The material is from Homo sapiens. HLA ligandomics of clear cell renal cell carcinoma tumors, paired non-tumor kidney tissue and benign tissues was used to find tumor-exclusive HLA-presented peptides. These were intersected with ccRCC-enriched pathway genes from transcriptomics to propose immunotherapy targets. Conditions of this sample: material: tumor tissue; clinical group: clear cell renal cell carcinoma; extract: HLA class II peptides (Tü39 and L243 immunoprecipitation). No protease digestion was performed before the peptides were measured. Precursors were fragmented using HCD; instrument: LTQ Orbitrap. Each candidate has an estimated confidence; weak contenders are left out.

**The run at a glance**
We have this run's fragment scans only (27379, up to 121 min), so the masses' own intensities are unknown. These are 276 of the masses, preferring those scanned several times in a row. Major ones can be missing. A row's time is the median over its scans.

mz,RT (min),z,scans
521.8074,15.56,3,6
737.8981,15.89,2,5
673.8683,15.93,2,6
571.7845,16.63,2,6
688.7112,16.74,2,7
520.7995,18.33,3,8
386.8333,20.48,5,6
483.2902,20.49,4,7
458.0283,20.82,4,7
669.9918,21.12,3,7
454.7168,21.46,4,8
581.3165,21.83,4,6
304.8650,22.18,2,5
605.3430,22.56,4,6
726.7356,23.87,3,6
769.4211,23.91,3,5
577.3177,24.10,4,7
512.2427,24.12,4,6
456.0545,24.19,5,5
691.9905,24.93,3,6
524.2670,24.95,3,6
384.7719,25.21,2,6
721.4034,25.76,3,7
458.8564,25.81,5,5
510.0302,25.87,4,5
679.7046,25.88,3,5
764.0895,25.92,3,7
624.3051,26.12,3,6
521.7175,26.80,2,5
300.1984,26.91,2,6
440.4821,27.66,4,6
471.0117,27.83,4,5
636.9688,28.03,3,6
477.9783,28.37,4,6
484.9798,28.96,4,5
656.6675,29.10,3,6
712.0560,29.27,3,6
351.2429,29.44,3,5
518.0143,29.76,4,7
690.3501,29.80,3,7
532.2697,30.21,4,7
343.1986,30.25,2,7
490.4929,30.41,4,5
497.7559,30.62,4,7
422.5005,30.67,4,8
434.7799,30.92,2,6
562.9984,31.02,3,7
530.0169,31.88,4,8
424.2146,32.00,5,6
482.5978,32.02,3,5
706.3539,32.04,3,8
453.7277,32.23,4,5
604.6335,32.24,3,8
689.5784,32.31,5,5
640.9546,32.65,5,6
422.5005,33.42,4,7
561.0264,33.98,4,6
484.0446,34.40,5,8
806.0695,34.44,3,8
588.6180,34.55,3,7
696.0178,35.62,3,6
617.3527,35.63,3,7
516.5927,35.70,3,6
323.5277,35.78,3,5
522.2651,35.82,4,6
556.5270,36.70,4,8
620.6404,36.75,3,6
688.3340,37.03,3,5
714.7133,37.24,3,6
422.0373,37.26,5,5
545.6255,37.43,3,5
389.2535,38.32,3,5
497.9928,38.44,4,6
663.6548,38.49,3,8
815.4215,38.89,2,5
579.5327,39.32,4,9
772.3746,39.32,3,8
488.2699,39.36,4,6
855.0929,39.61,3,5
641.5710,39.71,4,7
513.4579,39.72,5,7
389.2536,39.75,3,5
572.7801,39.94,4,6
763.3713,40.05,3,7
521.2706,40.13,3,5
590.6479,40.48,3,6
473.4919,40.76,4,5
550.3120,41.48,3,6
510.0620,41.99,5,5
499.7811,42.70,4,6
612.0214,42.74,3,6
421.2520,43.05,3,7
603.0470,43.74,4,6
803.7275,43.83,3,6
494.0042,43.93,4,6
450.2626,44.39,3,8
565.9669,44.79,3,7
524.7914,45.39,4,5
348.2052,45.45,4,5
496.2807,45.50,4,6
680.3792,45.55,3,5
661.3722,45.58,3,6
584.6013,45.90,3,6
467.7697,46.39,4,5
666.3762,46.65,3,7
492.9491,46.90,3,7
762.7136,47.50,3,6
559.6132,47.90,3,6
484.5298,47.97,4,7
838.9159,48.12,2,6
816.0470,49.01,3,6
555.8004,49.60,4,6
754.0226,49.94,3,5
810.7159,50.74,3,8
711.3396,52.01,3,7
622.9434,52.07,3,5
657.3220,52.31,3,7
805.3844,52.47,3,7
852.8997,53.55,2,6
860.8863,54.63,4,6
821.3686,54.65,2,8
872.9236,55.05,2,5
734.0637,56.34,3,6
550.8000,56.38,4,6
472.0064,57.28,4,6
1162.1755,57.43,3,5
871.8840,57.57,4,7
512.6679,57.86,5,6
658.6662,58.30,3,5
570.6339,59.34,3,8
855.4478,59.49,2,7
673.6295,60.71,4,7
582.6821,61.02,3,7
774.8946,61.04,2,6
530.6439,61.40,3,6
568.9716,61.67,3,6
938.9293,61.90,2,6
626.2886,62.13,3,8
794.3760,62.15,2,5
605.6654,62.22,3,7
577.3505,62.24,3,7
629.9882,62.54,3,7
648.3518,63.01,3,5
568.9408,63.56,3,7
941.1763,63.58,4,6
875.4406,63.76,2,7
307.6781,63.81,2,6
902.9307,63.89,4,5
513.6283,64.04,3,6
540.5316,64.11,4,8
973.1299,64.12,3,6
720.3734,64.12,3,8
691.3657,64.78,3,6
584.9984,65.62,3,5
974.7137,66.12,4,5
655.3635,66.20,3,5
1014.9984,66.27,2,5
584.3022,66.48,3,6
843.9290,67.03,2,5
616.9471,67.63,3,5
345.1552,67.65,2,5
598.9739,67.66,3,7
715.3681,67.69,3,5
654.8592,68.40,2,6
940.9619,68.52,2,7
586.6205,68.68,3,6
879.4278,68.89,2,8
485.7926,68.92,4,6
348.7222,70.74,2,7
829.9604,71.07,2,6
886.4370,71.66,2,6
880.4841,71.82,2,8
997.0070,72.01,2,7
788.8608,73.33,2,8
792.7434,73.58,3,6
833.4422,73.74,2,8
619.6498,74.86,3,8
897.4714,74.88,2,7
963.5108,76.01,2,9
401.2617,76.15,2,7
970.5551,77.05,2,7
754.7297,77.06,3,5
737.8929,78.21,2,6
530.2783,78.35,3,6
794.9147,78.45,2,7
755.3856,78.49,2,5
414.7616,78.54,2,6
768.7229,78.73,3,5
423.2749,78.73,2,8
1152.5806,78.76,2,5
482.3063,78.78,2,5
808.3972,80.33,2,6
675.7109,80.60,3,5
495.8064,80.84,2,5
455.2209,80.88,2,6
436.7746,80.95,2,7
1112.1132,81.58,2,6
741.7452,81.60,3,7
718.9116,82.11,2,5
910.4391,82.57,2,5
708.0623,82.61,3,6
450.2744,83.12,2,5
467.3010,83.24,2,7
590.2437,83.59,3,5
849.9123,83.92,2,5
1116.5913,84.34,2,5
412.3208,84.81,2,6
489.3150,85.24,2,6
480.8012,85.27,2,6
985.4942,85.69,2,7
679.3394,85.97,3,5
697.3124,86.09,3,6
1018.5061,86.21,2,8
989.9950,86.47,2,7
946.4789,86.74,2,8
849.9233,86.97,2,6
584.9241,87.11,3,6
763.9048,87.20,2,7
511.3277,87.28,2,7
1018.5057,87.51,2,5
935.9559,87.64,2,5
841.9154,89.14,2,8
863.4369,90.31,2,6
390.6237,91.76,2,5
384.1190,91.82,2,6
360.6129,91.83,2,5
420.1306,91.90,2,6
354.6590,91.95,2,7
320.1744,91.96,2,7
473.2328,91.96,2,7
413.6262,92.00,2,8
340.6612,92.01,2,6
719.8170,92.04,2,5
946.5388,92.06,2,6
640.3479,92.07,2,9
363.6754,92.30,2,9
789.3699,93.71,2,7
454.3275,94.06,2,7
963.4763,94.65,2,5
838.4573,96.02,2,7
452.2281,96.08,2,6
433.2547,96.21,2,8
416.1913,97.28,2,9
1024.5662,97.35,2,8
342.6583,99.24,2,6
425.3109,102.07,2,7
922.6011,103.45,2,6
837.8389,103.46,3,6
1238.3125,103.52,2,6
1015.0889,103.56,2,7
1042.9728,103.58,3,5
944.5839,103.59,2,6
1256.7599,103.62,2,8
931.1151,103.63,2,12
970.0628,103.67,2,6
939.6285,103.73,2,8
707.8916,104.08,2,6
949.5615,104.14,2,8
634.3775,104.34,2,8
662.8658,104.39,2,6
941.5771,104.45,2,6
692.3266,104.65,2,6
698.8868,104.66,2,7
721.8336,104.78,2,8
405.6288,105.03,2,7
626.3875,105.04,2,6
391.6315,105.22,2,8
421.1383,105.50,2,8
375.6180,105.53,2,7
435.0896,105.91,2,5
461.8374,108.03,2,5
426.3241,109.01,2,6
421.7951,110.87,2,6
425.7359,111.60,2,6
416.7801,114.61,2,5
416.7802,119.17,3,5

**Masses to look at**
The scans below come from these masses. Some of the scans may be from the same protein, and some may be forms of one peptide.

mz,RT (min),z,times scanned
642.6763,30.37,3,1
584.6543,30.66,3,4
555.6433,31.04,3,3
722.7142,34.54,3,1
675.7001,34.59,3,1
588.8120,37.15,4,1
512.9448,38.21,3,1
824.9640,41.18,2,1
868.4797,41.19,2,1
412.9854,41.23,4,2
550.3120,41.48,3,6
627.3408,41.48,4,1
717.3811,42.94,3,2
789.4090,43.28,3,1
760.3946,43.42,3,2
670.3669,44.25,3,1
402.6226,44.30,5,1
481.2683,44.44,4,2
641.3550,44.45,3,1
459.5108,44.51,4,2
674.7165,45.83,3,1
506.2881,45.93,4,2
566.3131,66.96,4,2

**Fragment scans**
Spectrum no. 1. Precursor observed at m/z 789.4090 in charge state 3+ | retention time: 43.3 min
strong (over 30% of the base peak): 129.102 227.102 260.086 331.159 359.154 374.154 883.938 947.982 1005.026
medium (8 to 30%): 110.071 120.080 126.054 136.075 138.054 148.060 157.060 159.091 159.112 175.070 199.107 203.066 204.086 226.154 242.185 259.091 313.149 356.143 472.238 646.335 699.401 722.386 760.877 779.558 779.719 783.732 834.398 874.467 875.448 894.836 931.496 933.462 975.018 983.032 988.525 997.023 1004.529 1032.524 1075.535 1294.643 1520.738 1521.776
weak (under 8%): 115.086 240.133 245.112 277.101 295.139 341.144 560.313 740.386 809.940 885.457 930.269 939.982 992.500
Interpretation: SDGVIKVFNDMKVRKSSTPEE (99%)
What each peak is: 120.080 [imm(F)], 148.060 [y1], 175.070 [a2], 199.107 [internal TP], 203.066 [b2], 227.102 [internal PE], 242.185 [internal IK], 259.091 [y2-H2O], 260.086 [b3], 277.101 [y2], 331.159 [a4], 341.144 [b4-H2O], 356.143 [y3-H2O], 359.154 [b4], 374.154 [y3], 472.238 [b5], 646.335 [y11++], 699.401 [b7], 760.877 [y13++], 783.732 [parent-NH3+++], 834.398 [y14++], 883.938 [y15++], 933.462 [y8], 947.982 [y16++], 988.525 [b18-NH3++], 997.023 [b18++], 1004.529 [y17++], 1005.026 [y17++ M+1], 1032.524 [y9], 1075.535 [b10], 1520.738 [y13]

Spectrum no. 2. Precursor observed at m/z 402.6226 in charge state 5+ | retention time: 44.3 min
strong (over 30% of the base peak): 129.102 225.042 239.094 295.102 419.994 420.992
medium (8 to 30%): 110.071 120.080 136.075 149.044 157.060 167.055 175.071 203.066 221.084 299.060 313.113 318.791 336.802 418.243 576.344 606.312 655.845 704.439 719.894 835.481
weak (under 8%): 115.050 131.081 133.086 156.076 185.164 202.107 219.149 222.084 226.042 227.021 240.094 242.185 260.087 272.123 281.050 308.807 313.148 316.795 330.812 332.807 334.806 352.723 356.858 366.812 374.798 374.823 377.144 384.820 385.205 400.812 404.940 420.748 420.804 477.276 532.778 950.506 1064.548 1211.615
Interpretation: VSDGVIKVFNDMKVRKSS (99%)
What each peak is: 120.080 [imm(F)], 175.071 [y2-H2O], 352.723 [y6++], 418.243 [y7++], 477.276 [y4], 532.778 [y9++], 576.344 [y5], 606.312 [y10++], 655.845 [y11++], 704.439 [y6], 719.894 [y12++], 835.481 [y7], 950.506 [y8], 1064.548 [y9], 1211.615 [y10]

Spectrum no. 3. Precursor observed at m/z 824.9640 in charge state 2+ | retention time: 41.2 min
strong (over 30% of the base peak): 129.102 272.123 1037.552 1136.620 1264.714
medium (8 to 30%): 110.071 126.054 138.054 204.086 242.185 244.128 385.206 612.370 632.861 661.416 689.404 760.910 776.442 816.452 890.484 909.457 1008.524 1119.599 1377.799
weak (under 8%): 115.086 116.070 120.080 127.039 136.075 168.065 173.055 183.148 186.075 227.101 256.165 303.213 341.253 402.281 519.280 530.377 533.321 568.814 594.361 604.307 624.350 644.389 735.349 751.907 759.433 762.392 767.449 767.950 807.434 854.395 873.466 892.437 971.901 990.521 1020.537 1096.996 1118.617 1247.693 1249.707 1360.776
Interpretation: DGVIKVFNDMKVRK (99%)
What each peak is: 120.080 [imm(F)], 129.102 [y1-H2O], 173.055 [b2], 242.185 [internal IK], 244.128 [a3], 272.123 [b3], 303.213 [y2], 341.253 [internal VIK], 385.206 [b4], 402.281 [y3], 519.280 [y8++], 530.377 [y4], 568.814 [y9++], 594.361 [b6-H2O], 612.370 [b6], 624.350 [y10-NH3++], 632.861 [y10++], 644.389 [y5-NH3], 661.416 [y5], 689.404 [y11++], 751.907 [b13++], 759.433 [b7], 767.449 [y13++], 767.950 [y13++ M+1], 776.442 [y6], 816.452 [parent-NH3++], 890.484 [y7], 1037.552 [y8], 1118.617 [y9-H2O], 1119.599 [y9-NH3], 1136.620 [y9], 1247.693 [y10-NH3], 1264.714 [y10], 1360.776 [y11-NH3], 1377.799 [y11]

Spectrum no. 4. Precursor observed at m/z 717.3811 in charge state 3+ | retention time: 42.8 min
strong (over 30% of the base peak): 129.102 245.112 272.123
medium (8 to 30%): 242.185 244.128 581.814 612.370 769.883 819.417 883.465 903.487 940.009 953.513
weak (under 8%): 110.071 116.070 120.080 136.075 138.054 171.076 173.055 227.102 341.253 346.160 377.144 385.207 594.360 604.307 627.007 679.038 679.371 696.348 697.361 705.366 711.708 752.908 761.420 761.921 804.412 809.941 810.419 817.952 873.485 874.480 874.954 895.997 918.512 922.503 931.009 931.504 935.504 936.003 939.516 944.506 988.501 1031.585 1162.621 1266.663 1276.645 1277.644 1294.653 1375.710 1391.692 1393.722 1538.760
Relative to scan 3, this peptide measures about 501.21 Da heavier. The peaks in common include scan 3's b2, b3, b4 and b6. Moved by the same mass: that scan's y2 to 804.412 (y7 here), y3 to 903.487 (y8 here), y4 to 1031.585 (y9 here), y5 to 1162.621 (y10 here), y6 to 1277.644 (y11 here).
Interpretation: DGVIKVFNDMKVRKSSTPE (99%)
What each peak is: 120.080 [imm(F)], 173.055 [b2], 227.102 [y2-H2O], 242.185 [internal IK], 244.128 [a3], 245.112 [y2], 272.123 [b3], 341.253 [internal VIK], 346.160 [y3], 377.144 [internal FND], 385.207 [b4], 581.814 [y10++], 594.360 [b6-H2O], 612.370 [b6], 627.007 [y16+++], 679.038 [y18+++], 679.371 [y18+++ M+1], 696.348 [y12++], 711.708 [parent-NH3+++], 769.883 [y13++], 804.412 [y7], 810.419 [y14-H2O++], 819.417 [y14++], 873.485 [b8], 874.954 [y15-NH3++], 883.465 [y15++], 903.487 [y8], 931.009 [y16-H2O++], 931.504 [y16-H2O++ M+1], 940.009 [y16++], 944.506 [b17-H2O++], 953.513 [b17++], 988.501 [b9], 1031.585 [y9], 1162.621 [y10], 1277.644 [y11], 1391.692 [y12], 1538.760 [y13]

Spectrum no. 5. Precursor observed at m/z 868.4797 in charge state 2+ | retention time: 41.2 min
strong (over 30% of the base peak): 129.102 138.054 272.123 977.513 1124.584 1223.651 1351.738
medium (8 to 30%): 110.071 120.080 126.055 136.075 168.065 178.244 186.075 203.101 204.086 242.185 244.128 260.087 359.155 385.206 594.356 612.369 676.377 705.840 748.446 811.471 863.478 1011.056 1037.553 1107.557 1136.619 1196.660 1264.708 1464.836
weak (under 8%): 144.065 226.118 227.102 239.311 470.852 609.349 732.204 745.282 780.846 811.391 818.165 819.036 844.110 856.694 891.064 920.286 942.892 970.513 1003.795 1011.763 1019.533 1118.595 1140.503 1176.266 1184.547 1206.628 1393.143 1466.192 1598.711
Compared with scan 3, the neutral mass is about 87.03 Da heavier. Recurring here: scan 3's b3, b4 and b6. Moved by the same mass: that scan's y5 to 748.446 (y6 here), y6 to 863.478 (y7 here), y7 to 977.513 (y8 here), y8 to 1124.584 (y9 here), y9 to 1223.651 (y10 here).
Interpretation: DGVIKVFNDMKVRKS (99%)
What each peak is: 120.080 [imm(F)], 242.185 [internal IK], 244.128 [a3], 272.123 [b3], 385.206 [b4], 594.356 [b6-H2O], 612.369 [b6], 676.377 [y11++], 748.446 [y6], 863.478 [y7], 977.513 [y8], 1107.557 [y9-NH3], 1124.584 [y9], 1206.628 [y10-NH3], 1223.651 [y10], 1351.738 [y11], 1464.836 [y12]

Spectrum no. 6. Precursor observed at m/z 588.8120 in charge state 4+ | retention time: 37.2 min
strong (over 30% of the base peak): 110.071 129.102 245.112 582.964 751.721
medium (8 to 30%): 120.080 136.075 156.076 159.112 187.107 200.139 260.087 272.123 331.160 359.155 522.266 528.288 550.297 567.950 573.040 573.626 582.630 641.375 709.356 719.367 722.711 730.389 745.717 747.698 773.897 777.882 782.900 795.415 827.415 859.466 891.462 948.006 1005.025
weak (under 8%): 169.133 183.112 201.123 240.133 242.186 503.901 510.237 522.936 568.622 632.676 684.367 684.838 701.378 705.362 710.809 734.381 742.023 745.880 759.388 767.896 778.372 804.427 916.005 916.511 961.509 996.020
Against scan 2, the neutral mass is about 343.14 Da heavier. Shifted by that mass, divided by the ion's charge: scan 2's y10++ to 777.882 (y13++ here), y11++ to 827.415 (y14++ here), y12++ to 891.462 (y15++ here).
Interpretation: VSDGVIKVFNDM(+15.99)KVRKSSTPE (99%)
What each peak is: 120.080 [imm(F)], 159.112 [a2], 187.107 [b2], 245.112 [y2], 260.087 [internal SDG], 272.123 [internal DGV], 331.160 [a4], 359.155 [b4], 684.367 [y18+++], 722.711 [y19+++], 745.880 [y13-CH4SO++], 751.721 [y20+++], 777.882 [y13++], 795.415 [y14-CH4SO++], 827.415 [y14++], 859.466 [y15-CH4SO++], 891.462 [y15++], 916.005 [y16-CH4SO++], 916.511 [y16-CH4SO++ M+1], 948.006 [y16++]

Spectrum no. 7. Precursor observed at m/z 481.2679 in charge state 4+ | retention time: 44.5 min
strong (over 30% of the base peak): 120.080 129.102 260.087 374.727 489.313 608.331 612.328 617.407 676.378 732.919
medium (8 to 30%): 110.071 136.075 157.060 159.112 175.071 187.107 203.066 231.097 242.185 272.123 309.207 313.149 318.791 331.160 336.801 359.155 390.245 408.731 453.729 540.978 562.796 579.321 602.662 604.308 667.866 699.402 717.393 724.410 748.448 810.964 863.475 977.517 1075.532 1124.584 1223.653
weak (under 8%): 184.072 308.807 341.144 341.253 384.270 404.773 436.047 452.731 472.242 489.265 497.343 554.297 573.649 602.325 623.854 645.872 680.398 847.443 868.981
Relative to scan 2, this peptide measures about 87.03 Da lighter. Moved by the same mass, divided by the ion's charge: that scan's y4 to 390.245 (y3 here), y5 to 489.313 (y4 here), y6 to 617.407 (y5 here), y6++ to 309.207 (y5++ here), y7 to 748.448 (y6 here).
Interpretation: VSDGVIKVFNDMKVRKS (99%)
What each peak is: 120.080 [imm(F)], 159.112 [a2], 175.071 [internal SD-CO], 187.107 [b2], 203.066 [internal SD], 242.185 [internal IK], 260.087 [internal SDG], 272.123 [internal DGV], 309.207 [y5++], 331.160 [a4], 341.144 [b4-H2O], 341.253 [internal VIK], 359.155 [b4], 374.727 [y6++], 384.270 [internal KVR], 390.245 [y3], 489.265 [y8++], 489.313 [y4], 540.978 [y14+++], 562.796 [y9++], 579.321 [y15+++], 608.331 [y16+++], 612.328 [y10++], 617.407 [y5], 667.866 [y11-NH3++], 676.378 [y11++], 699.402 [b7], 724.410 [y12-NH3++], 732.919 [y12++], 748.448 [y6], 810.964 [y14++], 863.475 [y7], 977.517 [y8], 1124.584 [y9], 1223.653 [y10]

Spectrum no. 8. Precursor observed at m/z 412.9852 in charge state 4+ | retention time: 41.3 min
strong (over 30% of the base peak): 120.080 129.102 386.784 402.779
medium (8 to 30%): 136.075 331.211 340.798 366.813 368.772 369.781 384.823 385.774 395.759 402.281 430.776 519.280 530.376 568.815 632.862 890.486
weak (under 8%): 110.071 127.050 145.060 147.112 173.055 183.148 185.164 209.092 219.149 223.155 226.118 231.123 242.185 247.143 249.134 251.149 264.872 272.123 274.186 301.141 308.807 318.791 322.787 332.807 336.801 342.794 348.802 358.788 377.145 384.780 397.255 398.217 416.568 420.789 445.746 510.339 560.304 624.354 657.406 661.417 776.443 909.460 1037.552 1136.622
The same neutral mass as scan 3, in a different charge state and at about the same time. Recurring here: that scan's y5, y6, y7, y8, y8++, y9, y9++ and y10++.
Interpretation: DGVIKVFNDMKVRK (99%)
What each peak is: 120.080 [imm(F)], 129.102 [y1-H2O], 145.060 [a2], 147.112 [y1], 173.055 [b2], 272.123 [b3], 331.211 [y5++], 377.145 [internal FND], 402.281 [y3], 445.746 [y7++], 519.280 [y8++], 530.376 [y4], 560.304 [y9-NH3++], 568.815 [y9++], 624.354 [y10-NH3++], 632.862 [y10++], 661.417 [y5], 776.443 [y6], 890.486 [y7], 1037.552 [y8], 1136.622 [y9]

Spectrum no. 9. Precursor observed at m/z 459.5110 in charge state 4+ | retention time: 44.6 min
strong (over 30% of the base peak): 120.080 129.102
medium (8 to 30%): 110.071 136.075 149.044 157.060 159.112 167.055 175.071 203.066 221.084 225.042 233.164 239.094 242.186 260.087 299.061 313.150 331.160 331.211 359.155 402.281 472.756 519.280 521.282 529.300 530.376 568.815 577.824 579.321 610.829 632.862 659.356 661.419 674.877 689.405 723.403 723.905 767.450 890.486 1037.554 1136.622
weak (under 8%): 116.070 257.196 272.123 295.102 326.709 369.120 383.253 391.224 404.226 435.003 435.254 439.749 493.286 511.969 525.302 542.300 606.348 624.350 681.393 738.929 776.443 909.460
Relative to scan 7, the neutral mass is about 87.03 Da lighter. Shared peaks include that scan's b4. Shifted by that mass, divided by the ion's charge: scan 7's y4 to 402.281 (y3 here), y5 to 530.376 (y4 here), y6 to 661.419 (y5 here), y6++ to 331.211 (y5++ here), y7 to 776.443 (y6 here).
Interpretation: VSDGVIKVFNDMKVRK (99%)
What each peak is: 120.080 [imm(F)], 129.102 [y1-H2O], 159.112 [a2], 260.087 [internal SDG], 272.123 [internal DGV], 331.160 [a4], 331.211 [y5++], 359.155 [b4], 391.224 [b8-NH3++], 402.281 [y3], 511.969 [y13+++], 519.280 [y8++], 530.376 [y4], 568.815 [y9++], 579.321 [y15+++], 624.350 [y10-NH3++], 632.862 [y10++], 661.419 [y5], 681.393 [b7-H2O], 689.405 [y11++], 767.450 [y13++], 776.443 [y6], 890.486 [y7], 1037.554 [y8], 1136.622 [y9]

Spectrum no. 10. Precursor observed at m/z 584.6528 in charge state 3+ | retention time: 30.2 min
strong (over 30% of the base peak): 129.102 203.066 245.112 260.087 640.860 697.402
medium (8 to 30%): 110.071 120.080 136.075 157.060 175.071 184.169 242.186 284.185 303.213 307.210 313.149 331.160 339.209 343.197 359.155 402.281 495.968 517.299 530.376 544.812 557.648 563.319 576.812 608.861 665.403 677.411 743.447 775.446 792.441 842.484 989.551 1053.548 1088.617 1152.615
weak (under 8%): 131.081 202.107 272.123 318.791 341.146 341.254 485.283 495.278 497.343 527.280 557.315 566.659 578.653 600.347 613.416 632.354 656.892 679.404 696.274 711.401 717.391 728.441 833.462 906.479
Compared with scan 9, this peptide measures about 83.08 Da lighter. Recurring here: that scan's y3 and y4. Moved by the same mass, divided by the ion's charge: that scan's y9 to 1053.548 (y8 here), y9++ to 527.280 (y8++ here).
Interpretation: SDGVIKVFNDM(+15.99)KVRK (99%)
What each peak is: 120.080 [imm(F)], 129.102 [y1-H2O], 175.071 [a2], 203.066 [b2], 260.087 [b3], 272.123 [internal DGV], 303.213 [y2], 307.210 [y5-CH4SO++], 331.160 [a4], 339.209 [y5++], 341.146 [b4-H2O], 341.254 [internal VIK], 359.155 [b4], 402.281 [y3], 495.278 [y8-CH4SO++], 517.299 [y13+++], 527.280 [y8++], 530.376 [y4], 544.812 [y9-CH4SO++], 563.319 [parent-CH4SO+++], 576.812 [y9++], 578.653 [parent-H2O+++], 608.861 [y10-CH4SO++], 613.416 [y5-CH4SO], 640.860 [y10++], 665.403 [y11-CH4SO++], 677.411 [y5], 697.402 [y11++], 728.441 [y6-CH4SO], 743.447 [y13-CH4SO++], 775.446 [y13++], 792.441 [y6], 842.484 [y7-CH4SO], 906.479 [y7], 989.551 [y8-CH4SO], 1053.548 [y8], 1088.617 [y9-CH4SO], 1152.615 [y9]

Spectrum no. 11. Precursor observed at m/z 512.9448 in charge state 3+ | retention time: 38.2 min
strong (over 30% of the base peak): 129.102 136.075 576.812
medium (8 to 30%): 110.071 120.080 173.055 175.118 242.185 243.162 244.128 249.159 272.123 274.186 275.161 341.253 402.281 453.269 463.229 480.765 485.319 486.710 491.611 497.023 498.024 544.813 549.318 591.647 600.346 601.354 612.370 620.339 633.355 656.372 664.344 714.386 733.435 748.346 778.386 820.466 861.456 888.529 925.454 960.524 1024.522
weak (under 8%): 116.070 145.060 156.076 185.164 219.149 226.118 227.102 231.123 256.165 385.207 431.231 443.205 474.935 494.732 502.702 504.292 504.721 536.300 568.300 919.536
Compared with scan 8, this peptide measures about 112.10 Da lighter. Shared peaks include scan 8's b2 and b3. Moved by the same mass, divided by the ion's charge: scan 8's y5 to 549.318 (y4 here), y5++ to 275.161 (y4++ here), y6 to 664.344 (y5 here), y7 to 778.386 (y6 here), y8 to 925.454 (y7 here).
Interpretation: DGVIKVFNDM(+15.99)KVR (99%)
What each peak is: 120.080 [imm(F)], 145.060 [a2], 173.055 [b2], 175.118 [y1], 243.162 [y4-CH4SO++], 244.128 [a3], 272.123 [b3], 274.186 [y2], 275.161 [y4++], 341.253 [internal VIK], 385.207 [b4], 402.281 [y3], 431.231 [y7-CH4SO++], 463.229 [y7++], 485.319 [y4-CH4SO], 491.611 [parent-CH4SO+++], 544.813 [y9-CH4SO++], 549.318 [y4], 568.300 [y9-NH3++], 576.812 [y9++], 600.346 [y5-CH4SO], 601.354 [y10-CH4SO++], 612.370 [b6], 633.355 [y10++], 664.344 [y5], 714.386 [y6-CH4SO], 778.386 [y6], 861.456 [y7-CH4SO], 925.454 [y7], 960.524 [y8-CH4SO], 1024.522 [y8]
Probable second peptide in the scan: KGGYTLVSGYPKRL (3+), giving 620.339 [b6], 733.435 [y6], 820.466 [y7], 919.536 [y8]

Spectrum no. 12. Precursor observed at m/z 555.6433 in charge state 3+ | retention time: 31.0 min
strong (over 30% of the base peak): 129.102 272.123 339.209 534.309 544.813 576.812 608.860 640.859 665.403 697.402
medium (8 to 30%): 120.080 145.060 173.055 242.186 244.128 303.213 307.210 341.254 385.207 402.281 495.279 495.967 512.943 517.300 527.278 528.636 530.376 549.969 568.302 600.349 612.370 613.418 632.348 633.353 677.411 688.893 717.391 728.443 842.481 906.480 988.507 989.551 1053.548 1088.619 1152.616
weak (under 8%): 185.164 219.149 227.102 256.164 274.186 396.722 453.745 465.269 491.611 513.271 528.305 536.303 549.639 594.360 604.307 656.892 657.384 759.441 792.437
Against scan 3, this peptide measures about 15.99 Da heavier. Shared peaks include that scan's b2, b3, b4, b6, b7, y2, y3 and y4. Moved by the same mass, divided by the ion's charge: that scan's y5 to 677.411, y6 to 792.437, y7 to 906.480, y8 to 1053.548, y8++ to 527.278.
Interpretation: DGVIKVFNDM(+15.99)KVRK (99%)
What each peak is: 120.080 [imm(F)], 129.102 [y1-H2O], 145.060 [a2], 173.055 [b2], 242.186 [internal IK], 244.128 [a3], 272.123 [b3], 303.213 [y2], 307.210 [y5-CH4SO++], 339.209 [y5++], 341.254 [internal VIK], 385.207 [b4], 396.722 [y6++], 402.281 [y3], 453.745 [y7++], 465.269 [y11+++], 495.279 [y8-CH4SO++], 517.300 [y13+++], 527.278 [y8++], 530.376 [y4], 534.309 [parent-CH4SO+++], 544.813 [y9-CH4SO++], 549.639 [parent-H2O+++], 549.969 [parent-NH3+++], 568.302 [y9-NH3++], 576.812 [y9++], 594.360 [b6-H2O], 608.860 [y10-CH4SO++], 612.370 [b6], 632.348 [y10-NH3++], 640.859 [y10++], 665.403 [y11-CH4SO++], 677.411 [y5], 688.893 [y11-NH3++], 697.402 [y11++], 728.443 [y6-CH4SO], 759.441 [b7], 792.437 [y6], 842.481 [y7-CH4SO], 906.480 [y7], 988.507 [b9], 989.551 [y8-CH4SO], 1053.548 [y8], 1088.619 [y9-CH4SO], 1152.616 [y9]

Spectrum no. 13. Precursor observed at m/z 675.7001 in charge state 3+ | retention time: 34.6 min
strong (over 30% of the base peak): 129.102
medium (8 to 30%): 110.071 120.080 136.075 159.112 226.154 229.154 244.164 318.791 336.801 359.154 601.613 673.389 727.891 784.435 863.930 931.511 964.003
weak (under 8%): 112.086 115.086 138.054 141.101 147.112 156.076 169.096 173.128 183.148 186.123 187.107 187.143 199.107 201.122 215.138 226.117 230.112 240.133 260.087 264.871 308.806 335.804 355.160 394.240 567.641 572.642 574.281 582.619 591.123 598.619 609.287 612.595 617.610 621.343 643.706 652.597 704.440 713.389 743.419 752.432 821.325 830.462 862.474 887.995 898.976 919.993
Compared with scan 6, the neutral mass is about 327.14 Da lighter. Recurring here: that scan's b2 and b4. Shifted by that mass, divided by the ion's charge: that scan's y15++ to 727.891 (y12++ here), y16++ to 784.435 (y13++ here).
Interpretation: VSDGVIKVFNDM(+15.99)KVRKSS (90%)
What each peak is: 112.086 [imm(R-NH3)], 120.080 [imm(F)], 159.112 [a2], 169.096 [b2-H2O], 187.107 [b2], 359.154 [b4], 704.440 [y6], 727.891 [y12++], 752.432 [y13-CH4SO++], 784.435 [y13++], 862.474 [y15++], 887.995 [y16-CH4SO++], 919.993 [y16++]

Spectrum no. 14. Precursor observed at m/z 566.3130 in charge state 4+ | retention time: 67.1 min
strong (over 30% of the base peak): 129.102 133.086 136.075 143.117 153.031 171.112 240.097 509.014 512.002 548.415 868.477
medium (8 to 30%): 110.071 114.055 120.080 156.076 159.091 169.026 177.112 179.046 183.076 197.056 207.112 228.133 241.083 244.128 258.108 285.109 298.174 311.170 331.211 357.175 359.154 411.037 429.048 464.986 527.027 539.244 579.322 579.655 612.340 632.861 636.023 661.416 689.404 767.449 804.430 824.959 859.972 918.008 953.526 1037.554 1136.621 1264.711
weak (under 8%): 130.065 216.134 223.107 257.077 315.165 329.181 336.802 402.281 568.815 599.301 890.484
Compared with scan 9, this peptide measures about 427.21 Da heavier. The peaks in common include that scan's y7, y8, y9, y9++, y10++, y11++, y13++ and y15+++.
Interpretation: (+42.01)-ASGVAVSDGVIKVFNDMKVRK (99%)
What each peak is: 114.055 [b1], 120.080 [imm(F)], 129.102 [y1-H2O], 183.076 [b2-H2O], 228.133 [internal GVA], 240.097 [b3-H2O], 244.128 [internal SGV], 258.108 [b3], 315.165 [internal SGVA], 329.181 [a4], 331.211 [y5++], 357.175 [b4], 359.154 [internal VSDG], 402.281 [y3], 568.815 [y9++], 579.322 [y15+++], 579.655 [y15+++ M+1], 612.340 [y16+++], 632.861 [y10++], 636.023 [y17+++], 661.416 [y5], 689.404 [y11++], 767.449 [y13++], 824.959 [y14++], 859.972 [y15-NH3++], 868.477 [y15++], 890.484 [y7], 918.008 [y16++], 953.526 [y17++], 1037.554 [y8], 1136.621 [y9], 1264.711 [y10]

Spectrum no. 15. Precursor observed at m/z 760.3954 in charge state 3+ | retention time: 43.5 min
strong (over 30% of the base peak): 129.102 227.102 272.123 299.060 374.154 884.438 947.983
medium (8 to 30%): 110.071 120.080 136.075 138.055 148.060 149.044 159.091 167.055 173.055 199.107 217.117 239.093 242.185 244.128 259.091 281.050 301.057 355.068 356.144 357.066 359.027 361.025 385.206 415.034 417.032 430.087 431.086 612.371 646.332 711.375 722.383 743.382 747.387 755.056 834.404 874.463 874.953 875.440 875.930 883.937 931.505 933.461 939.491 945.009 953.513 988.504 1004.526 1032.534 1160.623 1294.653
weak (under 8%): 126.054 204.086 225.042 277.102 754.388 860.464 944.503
Compared with scan 1, this peptide measures about 87.04 Da lighter. Recurring here: scan 1's y3, y8, y9, y11++, y14++, y15++, y16++ and y17++. Shifted by that mass, divided by the ion's charge: that scan's b5 to 385.206 (b4 here), b7 to 612.371 (b6 here), b10 to 988.504 (b9 here), b18++ to 953.513 (b17++ here).
Interpretation: DGVIKVFNDMKVRKSSTPEE (99%)
What each peak is: 120.080 [imm(F)], 148.060 [y1], 173.055 [b2], 199.107 [internal TP], 227.102 [internal PE], 242.185 [internal IK], 244.128 [a3], 259.091 [y2-H2O], 272.123 [b3], 277.102 [y2], 356.144 [y3-H2O], 374.154 [y3], 385.206 [b4], 612.371 [b6], 646.332 [y11++], 754.388 [parent-H2O+++], 834.404 [y14++], 883.937 [y15++], 884.438 [y15++ M+1], 933.461 [y8], 944.503 [b17-H2O++], 945.009 [b17-H2O++ M+1], 947.983 [y16++], 953.513 [b17++], 988.504 [b9], 1004.526 [y17++], 1032.534 [y9], 1160.623 [y10]

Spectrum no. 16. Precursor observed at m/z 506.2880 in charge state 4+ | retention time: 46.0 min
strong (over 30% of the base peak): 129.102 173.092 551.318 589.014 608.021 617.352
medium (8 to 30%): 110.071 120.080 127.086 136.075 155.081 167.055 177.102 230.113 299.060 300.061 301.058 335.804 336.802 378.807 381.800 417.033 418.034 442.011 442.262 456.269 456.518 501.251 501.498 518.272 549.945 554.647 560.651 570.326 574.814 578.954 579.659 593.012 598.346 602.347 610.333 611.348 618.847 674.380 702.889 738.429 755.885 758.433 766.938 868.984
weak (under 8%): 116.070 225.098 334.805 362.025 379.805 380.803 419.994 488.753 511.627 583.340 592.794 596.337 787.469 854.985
Interpretation: ITRRFTMELAKKGFIGPG (99%)
What each peak is: 120.080 [imm(F)], 155.081 [y2-H2O], 173.092 [y2], 230.113 [y3], 442.262 [internal ELAK], 511.627 [b13+++], 518.272 [b8++], 560.651 [b14+++], 574.814 [b9++], 598.346 [b15+++], 610.333 [b10++], 617.352 [b16+++], 674.380 [b11++], 738.429 [b12++], 758.433 [b6-NH3], 766.938 [b13++]

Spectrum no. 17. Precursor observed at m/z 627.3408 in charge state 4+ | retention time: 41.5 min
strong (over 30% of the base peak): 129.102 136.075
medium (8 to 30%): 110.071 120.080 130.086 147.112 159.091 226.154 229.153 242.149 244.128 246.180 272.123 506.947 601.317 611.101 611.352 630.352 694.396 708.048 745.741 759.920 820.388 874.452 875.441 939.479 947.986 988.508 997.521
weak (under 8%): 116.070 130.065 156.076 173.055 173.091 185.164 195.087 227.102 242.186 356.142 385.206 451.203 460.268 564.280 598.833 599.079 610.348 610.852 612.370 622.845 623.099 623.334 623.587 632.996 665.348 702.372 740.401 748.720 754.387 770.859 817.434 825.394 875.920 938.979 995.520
Relative to scan 15, this peptide measures about 227.17 Da heavier. Shared peaks include scan 15's b2, b3, b4, b6 and b9. Shifted by that mass, divided by the ion's charge: that scan's y3 to 601.317 (y5 here), y11++ to 759.920 (y13++ here), y14++ to 947.986 (y16++ here), y15++ to 997.521 (y17++ here).
Interpretation: DGVIKVFNDMKVRKSSTPEEVK (99%)
What each peak is: 120.080 [imm(F)], 129.102 [y1-H2O], 130.086 [y1-NH3], 147.112 [y1], 173.055 [b2], 227.102 [internal PE], 229.153 [y2-NH3], 242.186 [internal IK], 244.128 [a3], 246.180 [y2], 272.123 [b3], 356.142 [internal PEE], 385.206 [b4], 506.947 [y13+++], 601.317 [y5], 612.370 [b6], 630.352 [y11++], 665.348 [y17+++], 694.396 [y12++], 702.372 [y6], 708.048 [y18+++], 745.741 [y19+++], 754.387 [b20+++], 759.920 [y13++], 817.434 [y14++], 874.452 [y15++], 938.979 [y16-H2O++], 939.479 [y16-NH3++], 947.986 [y16++], 988.508 [b9], 997.521 [y17++]

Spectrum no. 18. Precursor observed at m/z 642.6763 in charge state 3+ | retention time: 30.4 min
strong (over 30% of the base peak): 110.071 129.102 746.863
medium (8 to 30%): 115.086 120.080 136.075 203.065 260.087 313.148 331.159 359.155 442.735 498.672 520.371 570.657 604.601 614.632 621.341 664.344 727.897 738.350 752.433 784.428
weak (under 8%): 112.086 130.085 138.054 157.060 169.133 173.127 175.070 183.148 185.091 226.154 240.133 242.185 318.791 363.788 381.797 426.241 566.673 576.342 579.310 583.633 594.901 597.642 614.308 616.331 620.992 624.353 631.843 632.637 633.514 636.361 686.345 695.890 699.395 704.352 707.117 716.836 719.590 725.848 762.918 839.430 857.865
Against scan 13, this peptide measures about 99.07 Da lighter. The peaks in common include that scan's y12++ and y13++. Shifted by that mass: that scan's b4 to 260.087 (b3 here).
Interpretation: SDGVIKVFNDM(+15.99)KVRKSS (90%)
What each peak is: 112.086 [imm(R-NH3)], 120.080 [imm(F)], 175.070 [a2], 203.065 [b2], 260.087 [b3], 331.159 [a4], 359.155 [b4], 426.241 [y7++], 576.342 [y5], 614.308 [y10++], 621.341 [parent-CH4SO+++], 695.890 [y12-CH4SO++], 699.395 [b7], 727.897 [y12++], 752.433 [y13-CH4SO++], 784.428 [y13++]

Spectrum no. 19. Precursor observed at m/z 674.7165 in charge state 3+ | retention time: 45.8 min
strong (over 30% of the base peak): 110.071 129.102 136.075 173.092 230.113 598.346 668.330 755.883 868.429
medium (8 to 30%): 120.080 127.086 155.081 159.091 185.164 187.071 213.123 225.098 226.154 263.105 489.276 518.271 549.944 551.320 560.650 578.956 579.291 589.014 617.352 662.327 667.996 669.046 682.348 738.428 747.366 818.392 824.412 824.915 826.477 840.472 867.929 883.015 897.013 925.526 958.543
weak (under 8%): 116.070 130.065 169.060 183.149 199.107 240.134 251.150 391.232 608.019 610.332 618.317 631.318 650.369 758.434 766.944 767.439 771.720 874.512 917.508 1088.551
Same neutral mass as scan 16, at another charge and at about the same time. Shared peaks include scan 16's b8++, b10++, b12++, b13++, y2 and y3.
Interpretation: ITRRFTMELAKKGFIGPG (90%)
What each peak is: 120.080 [imm(F)], 155.081 [y2-H2O], 173.092 [y2], 230.113 [y3], 518.271 [b8++], 610.332 [b10++], 738.428 [b12++], 758.434 [b6-NH3], 766.944 [b13++], 767.439 [b13++ M+1], 840.472 [b14++], 874.512 [y9], 897.013 [b15++], 925.526 [b16++]

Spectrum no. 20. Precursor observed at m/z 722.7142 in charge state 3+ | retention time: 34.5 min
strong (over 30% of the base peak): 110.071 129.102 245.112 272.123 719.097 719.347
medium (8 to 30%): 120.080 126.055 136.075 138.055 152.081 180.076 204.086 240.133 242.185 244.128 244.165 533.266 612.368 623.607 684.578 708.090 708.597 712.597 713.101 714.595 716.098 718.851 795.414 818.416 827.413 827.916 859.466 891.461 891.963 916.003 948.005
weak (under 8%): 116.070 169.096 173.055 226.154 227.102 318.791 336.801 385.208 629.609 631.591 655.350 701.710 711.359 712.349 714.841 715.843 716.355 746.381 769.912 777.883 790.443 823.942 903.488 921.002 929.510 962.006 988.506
Against scan 4, this peptide measures about 16.00 Da heavier. Shared peaks include that scan's b2, b3, b4, b6, b9, y2 and y8. Shifted by that mass, divided by the ion's charge: that scan's y13++ to 777.883, y14++ to 827.413, y15++ to 891.461, y16++ to 948.005.
Interpretation: DGVIKVFNDM(+15.99)KVRKSSTPE (99%)
What each peak is: 120.080 [imm(F)], 173.055 [b2], 227.102 [y2-H2O], 244.128 [a3], 245.112 [y2], 272.123 [b3], 385.208 [b4], 612.368 [b6], 777.883 [y13++], 795.414 [y14-CH4SO++], 818.416 [y14-H2O++], 827.413 [y14++], 827.916 [y14++ M+1], 859.466 [y15-CH4SO++], 891.461 [y15++], 891.963 [y15++ M+1], 903.488 [y8], 916.003 [y16-CH4SO++], 948.005 [y16++], 988.506 [b9]

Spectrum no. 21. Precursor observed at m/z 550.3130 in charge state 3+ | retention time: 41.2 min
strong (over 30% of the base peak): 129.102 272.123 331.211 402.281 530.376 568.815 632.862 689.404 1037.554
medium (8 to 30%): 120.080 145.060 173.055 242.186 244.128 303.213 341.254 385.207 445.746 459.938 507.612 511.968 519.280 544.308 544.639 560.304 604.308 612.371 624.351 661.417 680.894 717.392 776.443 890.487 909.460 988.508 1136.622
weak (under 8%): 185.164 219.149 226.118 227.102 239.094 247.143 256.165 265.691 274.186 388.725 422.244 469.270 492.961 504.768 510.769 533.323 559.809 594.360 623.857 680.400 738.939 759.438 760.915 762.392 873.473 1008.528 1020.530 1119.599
Same neutral mass as scan 3, in a different charge state and at about the same time. The peaks in common include that scan's y6, y7, y8, y8++, y9, y9++, y10++ and y11++.
Interpretation: DGVIKVFNDMKVRK (99%)
What each peak is: 120.080 [imm(F)], 129.102 [y1-H2O], 145.060 [a2], 173.055 [b2], 219.149 [internal VF-CO], 242.186 [internal IK], 244.128 [a3], 247.143 [internal VF], 265.691 [y4++], 272.123 [b3], 303.213 [y2], 331.211 [y5++], 341.254 [internal VIK], 385.207 [b4], 388.725 [y6++], 402.281 [y3], 445.746 [y7++], 459.938 [y11+++], 492.961 [y12+++], 510.769 [y8-NH3++], 511.968 [y13+++], 519.280 [y8++], 530.376 [y4], 544.308 [parent-H2O+++], 544.639 [parent-NH3+++], 559.809 [y9-H2O++], 560.304 [y9-NH3++], 568.815 [y9++], 594.360 [b6-H2O], 612.371 [b6], 623.857 [y10-H2O++], 624.351 [y10-NH3++], 632.862 [y10++], 661.417 [y5], 680.400 [y11-H2O++], 680.894 [y11-NH3++], 689.404 [y11++], 738.939 [y12++], 759.438 [b7], 776.443 [y6], 873.473 [b8], 890.487 [y7], 988.508 [b9], 1020.530 [y8-NH3], 1037.554 [y8], 1119.599 [y9-NH3], 1136.622 [y9]

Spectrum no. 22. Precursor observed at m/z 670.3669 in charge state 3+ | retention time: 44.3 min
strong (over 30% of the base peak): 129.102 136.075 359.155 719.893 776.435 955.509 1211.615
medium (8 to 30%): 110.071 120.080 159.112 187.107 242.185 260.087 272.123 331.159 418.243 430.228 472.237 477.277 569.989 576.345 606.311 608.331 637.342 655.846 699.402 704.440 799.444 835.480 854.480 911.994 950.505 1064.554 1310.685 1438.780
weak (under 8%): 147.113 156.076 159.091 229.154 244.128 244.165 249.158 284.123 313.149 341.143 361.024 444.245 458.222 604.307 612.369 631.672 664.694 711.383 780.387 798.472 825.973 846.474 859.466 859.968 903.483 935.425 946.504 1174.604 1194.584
The same neutral mass as scan 2, at another charge and at about the same time. Shared peaks include that scan's y7, y7++, y8, y9, y10, y10++, y11++ and y12++.
Interpretation: VSDGVIKVFNDMKVRKSS (99%)
What each peak is: 120.080 [imm(F)], 159.112 [a2], 187.107 [b2], 242.185 [internal IK], 260.087 [internal SDG], 272.123 [internal DGV], 284.123 [b3-H2O], 331.159 [a4], 341.143 [b4-H2O], 359.155 [b4], 418.243 [y7++], 430.228 [a5], 458.222 [b5], 477.277 [y4], 569.989 [y15+++], 576.345 [y5], 606.311 [y10++], 608.331 [y16+++], 637.342 [y17+++], 655.846 [y11++], 664.694 [parent-NH3+++], 699.402 [b7], 704.440 [y6], 711.383 [y12-NH3++], 719.893 [y12++], 776.435 [y13++], 798.472 [b8], 825.973 [y14++], 835.480 [y7], 854.480 [y15++], 903.483 [y16-NH3++], 911.994 [y16++], 946.504 [y17-H2O++], 950.505 [y8], 955.509 [y17++], 1064.554 [y9], 1174.604 [b11], 1194.584 [y10-NH3], 1211.615 [y10], 1310.685 [y11], 1438.780 [y12]

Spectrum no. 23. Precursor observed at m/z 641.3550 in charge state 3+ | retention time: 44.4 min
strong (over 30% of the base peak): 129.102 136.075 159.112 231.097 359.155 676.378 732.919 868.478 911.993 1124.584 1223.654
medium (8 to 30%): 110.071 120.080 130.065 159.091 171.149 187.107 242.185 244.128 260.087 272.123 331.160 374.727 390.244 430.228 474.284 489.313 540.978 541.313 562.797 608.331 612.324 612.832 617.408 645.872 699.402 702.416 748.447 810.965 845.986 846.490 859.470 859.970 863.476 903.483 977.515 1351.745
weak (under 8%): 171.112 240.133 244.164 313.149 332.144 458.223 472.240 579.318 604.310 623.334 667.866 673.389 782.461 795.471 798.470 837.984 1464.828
Same neutral mass as scan 7, at another charge and at about the same time. Shared peaks include that scan's y10, y10++, y11++, y12++, y14++, y14+++, y15+++ and y16+++.
Interpretation: VSDGVIKVFNDMKVRKS (99%)
What each peak is: 120.080 [imm(F)], 159.112 [a2], 187.107 [b2], 242.185 [internal IK], 260.087 [internal SDG], 272.123 [internal DGV], 331.160 [a4], 359.155 [b4], 374.727 [y6++], 390.244 [y3], 430.228 [a5], 458.223 [b5], 489.313 [y4], 540.978 [y14+++], 541.313 [y14+++ M+1], 562.797 [y9++], 579.318 [y15+++], 608.331 [y16+++], 612.324 [y10++], 612.832 [y10++ M+1], 617.408 [y5], 667.866 [y11-NH3++], 676.378 [y11++], 699.402 [b7], 732.919 [y12++], 748.447 [y6], 782.461 [y13++], 798.470 [b8], 810.965 [y14++], 859.470 [y15-H2O++], 859.970 [y15-NH3++], 863.476 [y7], 868.478 [y15++], 903.483 [y16-NH3++], 911.993 [y16++], 977.515 [y8], 1124.584 [y9], 1223.654 [y10], 1351.745 [y11], 1464.828 [y12]

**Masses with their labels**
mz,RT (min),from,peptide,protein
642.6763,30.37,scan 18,SDGVIKVFNDM(+15.99)KVRKSS,CFL1
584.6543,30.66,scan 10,SDGVIKVFNDM(+15.99)KVRK,CFL1
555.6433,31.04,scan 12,DGVIKVFNDM(+15.99)KVRK,CFL1
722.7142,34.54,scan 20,DGVIKVFNDM(+15.99)KVRKSSTPE,CFL1
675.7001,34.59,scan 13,VSDGVIKVFNDM(+15.99)KVRKSS,CFL1
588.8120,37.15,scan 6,VSDGVIKVFNDM(+15.99)KVRKSSTPE,CFL1
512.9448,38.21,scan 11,DGVIKVFNDM(+15.99)KVR,CFL1
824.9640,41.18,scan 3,DGVIKVFNDMKVRK,CFL1
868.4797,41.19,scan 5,DGVIKVFNDMKVRKS,CFL1
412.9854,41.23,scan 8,DGVIKVFNDMKVRK,CFL1
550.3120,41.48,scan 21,DGVIKVFNDMKVRK,CFL1
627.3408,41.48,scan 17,DGVIKVFNDMKVRKSSTPEEVK,CFL1
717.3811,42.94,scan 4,DGVIKVFNDMKVRKSSTPE,CFL1
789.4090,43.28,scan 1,SDGVIKVFNDMKVRKSSTPEE,CFL1
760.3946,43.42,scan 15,DGVIKVFNDMKVRKSSTPEE,CFL1
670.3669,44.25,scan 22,VSDGVIKVFNDMKVRKSS,CFL1
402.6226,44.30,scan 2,VSDGVIKVFNDMKVRKSS,CFL1
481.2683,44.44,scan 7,VSDGVIKVFNDMKVRKS,CFL1
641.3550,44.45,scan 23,VSDGVIKVFNDMKVRKS,CFL1
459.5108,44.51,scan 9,VSDGVIKVFNDMKVRK,CFL1
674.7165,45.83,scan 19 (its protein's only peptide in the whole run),ITRRFTMELAKKGFIGPG,GLUD2 (or a close relative) (rests on one peptide)
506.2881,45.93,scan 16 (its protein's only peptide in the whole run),ITRRFTMELAKKGFIGPG,GLUD2 (or a close relative) (rests on one peptide)
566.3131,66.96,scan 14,(+42.01)-ASGVAVSDGVIKVFNDMKVRK,CFL1

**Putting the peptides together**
- Scans 1, 2, 3, 4, 5, 6, 7, 8, 9, 10, 11, 12, 13, 14, 15, 17, 18, 20, 21, 22 and 23: 14 peptides of Cofilin-1 (CFL1, P23528). These scans cover residues 2-30 of its 166 residues.